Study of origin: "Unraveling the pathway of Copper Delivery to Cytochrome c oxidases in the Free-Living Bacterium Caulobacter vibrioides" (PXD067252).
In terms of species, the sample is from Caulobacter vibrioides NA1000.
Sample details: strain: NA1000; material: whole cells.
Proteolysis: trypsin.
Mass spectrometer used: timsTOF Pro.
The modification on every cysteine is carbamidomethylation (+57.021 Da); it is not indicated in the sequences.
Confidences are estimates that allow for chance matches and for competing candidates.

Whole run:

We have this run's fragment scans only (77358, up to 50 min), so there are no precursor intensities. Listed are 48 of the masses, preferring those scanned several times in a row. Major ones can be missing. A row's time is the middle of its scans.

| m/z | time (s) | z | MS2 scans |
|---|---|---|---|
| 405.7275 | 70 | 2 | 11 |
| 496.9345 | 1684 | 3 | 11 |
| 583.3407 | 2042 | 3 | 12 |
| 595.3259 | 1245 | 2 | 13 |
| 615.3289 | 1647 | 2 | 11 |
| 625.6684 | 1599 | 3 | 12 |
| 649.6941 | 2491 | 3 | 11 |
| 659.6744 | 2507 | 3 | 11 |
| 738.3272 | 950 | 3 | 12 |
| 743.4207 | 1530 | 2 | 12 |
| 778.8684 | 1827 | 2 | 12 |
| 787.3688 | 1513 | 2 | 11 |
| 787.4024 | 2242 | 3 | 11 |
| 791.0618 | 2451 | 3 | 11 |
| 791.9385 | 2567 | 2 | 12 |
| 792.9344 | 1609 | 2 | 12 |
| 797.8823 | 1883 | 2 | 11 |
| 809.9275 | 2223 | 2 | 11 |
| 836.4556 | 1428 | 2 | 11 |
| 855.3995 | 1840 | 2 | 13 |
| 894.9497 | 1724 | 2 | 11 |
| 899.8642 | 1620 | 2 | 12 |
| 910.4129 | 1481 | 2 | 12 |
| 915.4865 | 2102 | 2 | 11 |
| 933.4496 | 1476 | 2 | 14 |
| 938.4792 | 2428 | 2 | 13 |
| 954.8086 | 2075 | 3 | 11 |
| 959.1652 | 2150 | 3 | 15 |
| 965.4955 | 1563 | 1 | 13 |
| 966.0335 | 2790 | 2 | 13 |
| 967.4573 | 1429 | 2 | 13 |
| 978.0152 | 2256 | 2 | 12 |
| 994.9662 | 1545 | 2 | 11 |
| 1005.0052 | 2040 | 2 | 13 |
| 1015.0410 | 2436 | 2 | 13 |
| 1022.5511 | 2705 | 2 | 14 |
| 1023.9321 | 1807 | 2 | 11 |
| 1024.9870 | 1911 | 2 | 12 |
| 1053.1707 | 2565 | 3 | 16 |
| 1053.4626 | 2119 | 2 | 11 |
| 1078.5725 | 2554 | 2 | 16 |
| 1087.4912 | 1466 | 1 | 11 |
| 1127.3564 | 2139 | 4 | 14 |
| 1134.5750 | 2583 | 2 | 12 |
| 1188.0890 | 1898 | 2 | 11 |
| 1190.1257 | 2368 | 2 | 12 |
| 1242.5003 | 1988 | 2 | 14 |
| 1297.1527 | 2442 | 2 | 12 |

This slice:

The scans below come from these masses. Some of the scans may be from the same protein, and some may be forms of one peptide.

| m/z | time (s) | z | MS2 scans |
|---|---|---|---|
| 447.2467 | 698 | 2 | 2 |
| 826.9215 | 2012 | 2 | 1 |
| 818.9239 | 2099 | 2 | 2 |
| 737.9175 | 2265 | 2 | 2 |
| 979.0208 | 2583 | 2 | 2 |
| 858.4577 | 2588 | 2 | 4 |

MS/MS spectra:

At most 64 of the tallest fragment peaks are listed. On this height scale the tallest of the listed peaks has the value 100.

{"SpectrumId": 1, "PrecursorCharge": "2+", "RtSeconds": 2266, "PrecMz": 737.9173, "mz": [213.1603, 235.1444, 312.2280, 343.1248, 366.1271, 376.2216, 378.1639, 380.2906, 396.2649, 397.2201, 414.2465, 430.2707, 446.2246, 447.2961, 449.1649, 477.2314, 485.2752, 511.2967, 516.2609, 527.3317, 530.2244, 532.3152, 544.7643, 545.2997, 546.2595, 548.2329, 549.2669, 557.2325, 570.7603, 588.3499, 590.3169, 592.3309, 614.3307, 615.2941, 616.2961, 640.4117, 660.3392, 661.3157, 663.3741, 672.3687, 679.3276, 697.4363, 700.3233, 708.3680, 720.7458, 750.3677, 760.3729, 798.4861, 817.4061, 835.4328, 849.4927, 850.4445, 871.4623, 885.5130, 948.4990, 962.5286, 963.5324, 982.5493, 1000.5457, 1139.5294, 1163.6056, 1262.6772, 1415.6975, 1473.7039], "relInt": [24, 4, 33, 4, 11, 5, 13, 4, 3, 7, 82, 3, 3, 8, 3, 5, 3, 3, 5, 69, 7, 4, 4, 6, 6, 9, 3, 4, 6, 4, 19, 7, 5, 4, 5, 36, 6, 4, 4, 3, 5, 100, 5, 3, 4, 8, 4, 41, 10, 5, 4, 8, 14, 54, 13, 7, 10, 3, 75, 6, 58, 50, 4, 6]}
Interpreted peaks:
y_4 414.2465
y_5 527.3317
y_6 640.4117
y_7 697.4363
y_8 798.4861
y_9 885.5130
y_10 1000.5457
y_11 1163.6056
y_12 1262.6772
b_2 213.1603
b_3 312.2280
b_5 590.3169
b_8 835.4328
b_9 948.4990
y_4-NH3 397.2201
y_13-H2O++ 672.3687
b_8-H2O 817.4061
internal-YDS 366.1271
internal-VYD 378.1639
internal-VVYD 477.2314
Peptide: IVVYDSTGILPAAR (prob. 99%)

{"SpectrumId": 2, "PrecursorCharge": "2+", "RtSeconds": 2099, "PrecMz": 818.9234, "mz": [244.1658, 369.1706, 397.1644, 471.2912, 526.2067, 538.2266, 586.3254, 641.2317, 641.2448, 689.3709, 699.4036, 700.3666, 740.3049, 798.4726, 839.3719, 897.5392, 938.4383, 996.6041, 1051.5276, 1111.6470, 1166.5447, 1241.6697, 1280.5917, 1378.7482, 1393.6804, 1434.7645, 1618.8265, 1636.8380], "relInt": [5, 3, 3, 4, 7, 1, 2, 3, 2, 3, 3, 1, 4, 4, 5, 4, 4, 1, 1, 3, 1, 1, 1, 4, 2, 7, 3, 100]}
Interpreted peaks:
y_2 244.1658
y_5 471.2912
y_6 586.3254
y_7 699.4036
y_8 798.4726
y_9 897.5392
y_10 996.6041
y_11 1111.6470
y_13++ 689.3709
y_14 1434.7645
b_4 397.1644
b_5 526.2067
b_6 641.2317
b_7 740.3049
b_8 839.3719
b_9 938.4383
b_10 1051.5276
b_11 1166.5447
b_13 1280.5917
b_14 1393.6804
a_4 369.1706
precursor 1636.8380
Peptide: AMGHEDVVVLDGGLPK (prob. 99%)

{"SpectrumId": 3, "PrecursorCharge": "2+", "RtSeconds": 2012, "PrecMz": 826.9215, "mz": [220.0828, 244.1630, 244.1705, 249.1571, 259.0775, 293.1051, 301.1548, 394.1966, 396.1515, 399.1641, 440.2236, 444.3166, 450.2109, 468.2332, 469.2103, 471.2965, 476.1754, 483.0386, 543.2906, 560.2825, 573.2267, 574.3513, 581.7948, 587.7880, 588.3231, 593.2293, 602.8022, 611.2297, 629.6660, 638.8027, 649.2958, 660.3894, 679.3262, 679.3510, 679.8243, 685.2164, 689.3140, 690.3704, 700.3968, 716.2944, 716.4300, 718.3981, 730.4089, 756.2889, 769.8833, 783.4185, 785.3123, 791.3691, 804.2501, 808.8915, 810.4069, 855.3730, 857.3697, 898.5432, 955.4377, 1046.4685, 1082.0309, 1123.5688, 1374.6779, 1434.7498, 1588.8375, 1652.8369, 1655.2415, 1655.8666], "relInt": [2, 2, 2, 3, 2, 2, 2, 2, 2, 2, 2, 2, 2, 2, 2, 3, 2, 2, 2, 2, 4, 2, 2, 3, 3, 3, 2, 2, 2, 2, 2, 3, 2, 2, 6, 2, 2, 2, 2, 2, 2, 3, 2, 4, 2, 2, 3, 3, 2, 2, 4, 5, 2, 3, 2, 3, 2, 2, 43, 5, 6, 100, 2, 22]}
Relative to scan 2, the neutral mass is about 16.00 Da heavier. The peaks in common include scan 2's y_2, y_5 and y_14. Moved by the same mass: scan 2's b_7 to 756.2889, b_8 to 855.3730.
Interpreted peaks:
y_2 244.1630
y_5 471.2965
y_14 1434.7498
b_7 756.2889
b_8 855.3730
b_6-CH4SO 593.2293
Peptide: AM(ox)GHEDVVVLDGGLPK (prob. 90%)

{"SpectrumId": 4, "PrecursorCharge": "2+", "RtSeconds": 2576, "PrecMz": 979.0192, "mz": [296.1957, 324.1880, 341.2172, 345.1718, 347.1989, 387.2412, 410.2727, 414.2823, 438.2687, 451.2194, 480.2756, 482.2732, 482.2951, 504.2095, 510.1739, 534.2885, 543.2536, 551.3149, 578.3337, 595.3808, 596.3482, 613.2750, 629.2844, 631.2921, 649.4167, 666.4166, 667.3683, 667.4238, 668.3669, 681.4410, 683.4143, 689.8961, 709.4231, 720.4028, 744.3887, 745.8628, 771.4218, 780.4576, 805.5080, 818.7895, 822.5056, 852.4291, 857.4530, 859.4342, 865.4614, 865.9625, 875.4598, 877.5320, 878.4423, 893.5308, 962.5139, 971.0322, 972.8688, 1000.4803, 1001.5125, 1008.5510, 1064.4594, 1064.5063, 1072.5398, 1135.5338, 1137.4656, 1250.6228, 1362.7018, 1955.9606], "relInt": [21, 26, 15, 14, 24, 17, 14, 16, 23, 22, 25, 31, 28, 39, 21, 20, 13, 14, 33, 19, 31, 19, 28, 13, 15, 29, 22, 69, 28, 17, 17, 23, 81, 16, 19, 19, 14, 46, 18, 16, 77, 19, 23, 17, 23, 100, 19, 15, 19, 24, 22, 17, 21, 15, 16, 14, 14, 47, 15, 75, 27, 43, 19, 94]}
Interpreted peaks:
y_3 347.1989
y_8 852.4291
y_10 1064.5063
y_11 1135.5338
y_17++ 865.4614
b_4 438.2687
b_6 596.3482
b_7 709.4231
b_8 822.5056
b_9 893.5308
b_6-H2O 578.3337
internal-PLSALI 595.3808
Peptide: NIPLSALIAPDGTM(ox)LSAEK (prob. 90%)

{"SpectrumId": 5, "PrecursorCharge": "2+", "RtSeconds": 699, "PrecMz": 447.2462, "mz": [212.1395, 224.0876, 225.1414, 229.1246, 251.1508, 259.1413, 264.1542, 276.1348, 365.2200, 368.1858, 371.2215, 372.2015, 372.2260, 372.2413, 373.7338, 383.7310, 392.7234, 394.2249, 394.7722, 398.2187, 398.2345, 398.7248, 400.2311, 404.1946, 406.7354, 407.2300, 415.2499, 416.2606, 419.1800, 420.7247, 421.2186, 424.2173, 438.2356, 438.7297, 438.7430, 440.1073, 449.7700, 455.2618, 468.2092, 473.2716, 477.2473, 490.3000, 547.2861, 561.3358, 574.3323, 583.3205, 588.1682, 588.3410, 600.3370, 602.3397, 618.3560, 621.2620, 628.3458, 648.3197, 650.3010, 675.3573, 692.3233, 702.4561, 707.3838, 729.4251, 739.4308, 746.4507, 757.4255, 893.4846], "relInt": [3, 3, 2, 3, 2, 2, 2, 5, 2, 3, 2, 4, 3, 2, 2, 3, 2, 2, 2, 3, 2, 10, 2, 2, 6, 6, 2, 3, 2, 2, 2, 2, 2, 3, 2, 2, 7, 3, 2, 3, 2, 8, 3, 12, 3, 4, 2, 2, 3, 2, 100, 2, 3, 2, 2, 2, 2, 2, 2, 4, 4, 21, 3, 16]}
Interpreted peaks:
y_4 490.3000
y_5 561.3358
y_6 618.3560
y_7 746.4507
y_7++ 373.7338
b_2 276.1348
b_4 404.1946
y_2-NH3 259.1413
y_3-NH3 372.2260
y_4-NH3 473.2716
y_6-H2O 600.3370
y_7-NH3 729.4251
y_7-NH3++ 365.2200
b_2-CH4SO 212.1395
precursor-CH4SO++ 415.2499
precursor-H2O++ 438.2356
precursor-NH3++ 438.7297
precursor 893.4846
Peptide: M(ox)KGATLTR (prob. 99%)

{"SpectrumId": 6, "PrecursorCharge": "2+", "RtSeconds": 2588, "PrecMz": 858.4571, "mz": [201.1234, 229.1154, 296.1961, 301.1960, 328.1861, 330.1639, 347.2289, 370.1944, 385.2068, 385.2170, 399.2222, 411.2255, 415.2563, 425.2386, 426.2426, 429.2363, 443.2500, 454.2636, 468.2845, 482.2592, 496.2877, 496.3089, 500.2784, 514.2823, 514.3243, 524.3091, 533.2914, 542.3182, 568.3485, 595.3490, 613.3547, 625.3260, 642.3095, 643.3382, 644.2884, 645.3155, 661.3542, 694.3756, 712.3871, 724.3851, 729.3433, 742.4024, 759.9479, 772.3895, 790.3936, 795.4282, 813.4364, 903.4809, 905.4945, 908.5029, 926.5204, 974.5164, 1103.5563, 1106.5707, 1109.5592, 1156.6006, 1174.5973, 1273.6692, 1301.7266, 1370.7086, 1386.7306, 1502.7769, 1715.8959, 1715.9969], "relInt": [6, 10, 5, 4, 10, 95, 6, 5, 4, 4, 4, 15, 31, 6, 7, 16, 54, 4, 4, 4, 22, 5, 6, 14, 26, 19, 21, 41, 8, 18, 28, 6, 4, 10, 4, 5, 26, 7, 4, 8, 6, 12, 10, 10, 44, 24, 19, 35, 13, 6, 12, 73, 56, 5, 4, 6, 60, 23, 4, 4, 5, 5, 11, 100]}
Interpreted peaks:
y_3 347.2289
y_5 533.2914
y_6 661.3542
y_7 790.3936
y_8 903.4809
y_9 974.5164
y_10 1103.5563
y_11 1174.5973
y_12 1273.6692
b_3 330.1639
b_4 443.2500
b_5 542.3182
b_6 613.3547
b_7 742.4024
b_8 813.4364
b_9 926.5204
y_6-H2O 643.3382
y_7-H2O 772.3895
b_4-H2O 425.2386
b_5-H2O 524.3091
b_6-H2O 595.3490
b_7-H2O 724.3851
b_8-H2O 795.4282
b_9-H2O 908.5029
a_4 415.2563
a_5 514.3243
precursor 1715.8959
internal-TV 201.1234
internal-DLV 328.1861
internal-AEAL 385.2068
internal-DLVA 399.2222
Peptide: TLDLVAEALEQGETVK (prob. 99%)

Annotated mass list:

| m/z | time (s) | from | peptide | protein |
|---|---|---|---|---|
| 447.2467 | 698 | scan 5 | M(ox)KGATLTR | ihfA |
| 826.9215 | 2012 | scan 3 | AM(ox)GHEDVVVLDGGLPK | 3-mercaptopyruvate sulfurtransferase (A0A0H3C879) |
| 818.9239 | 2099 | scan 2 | AMGHEDVVVLDGGLPK | 3-mercaptopyruvate sulfurtransferase (A0A0H3C879) |
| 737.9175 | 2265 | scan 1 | IVVYDSTGILPAAR | 3-mercaptopyruvate sulfurtransferase (A0A0H3C879) |
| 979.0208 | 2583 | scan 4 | NIPLSALIAPDGTM(ox)LSAEK | 3-mercaptopyruvate sulfurtransferase (A0A0H3C879) |
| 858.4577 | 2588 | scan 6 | TLDLVAEALEQGETVK | ihfA |

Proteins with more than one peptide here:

- Scans 1, 2, 3 and 4: 3 peptides of 3-mercaptopyruvate sulfurtransferase (CCNA_01492, A0A0H3C879). These scans cover residues 91-104, 111-126 and 202-220 of its 285 residues.
- Scans 5 and 6: 2 peptides of Integration host factor subunit alpha (ihfA, B8H546). These scans cover residues 1-8 and 33-48 of its 100 residues.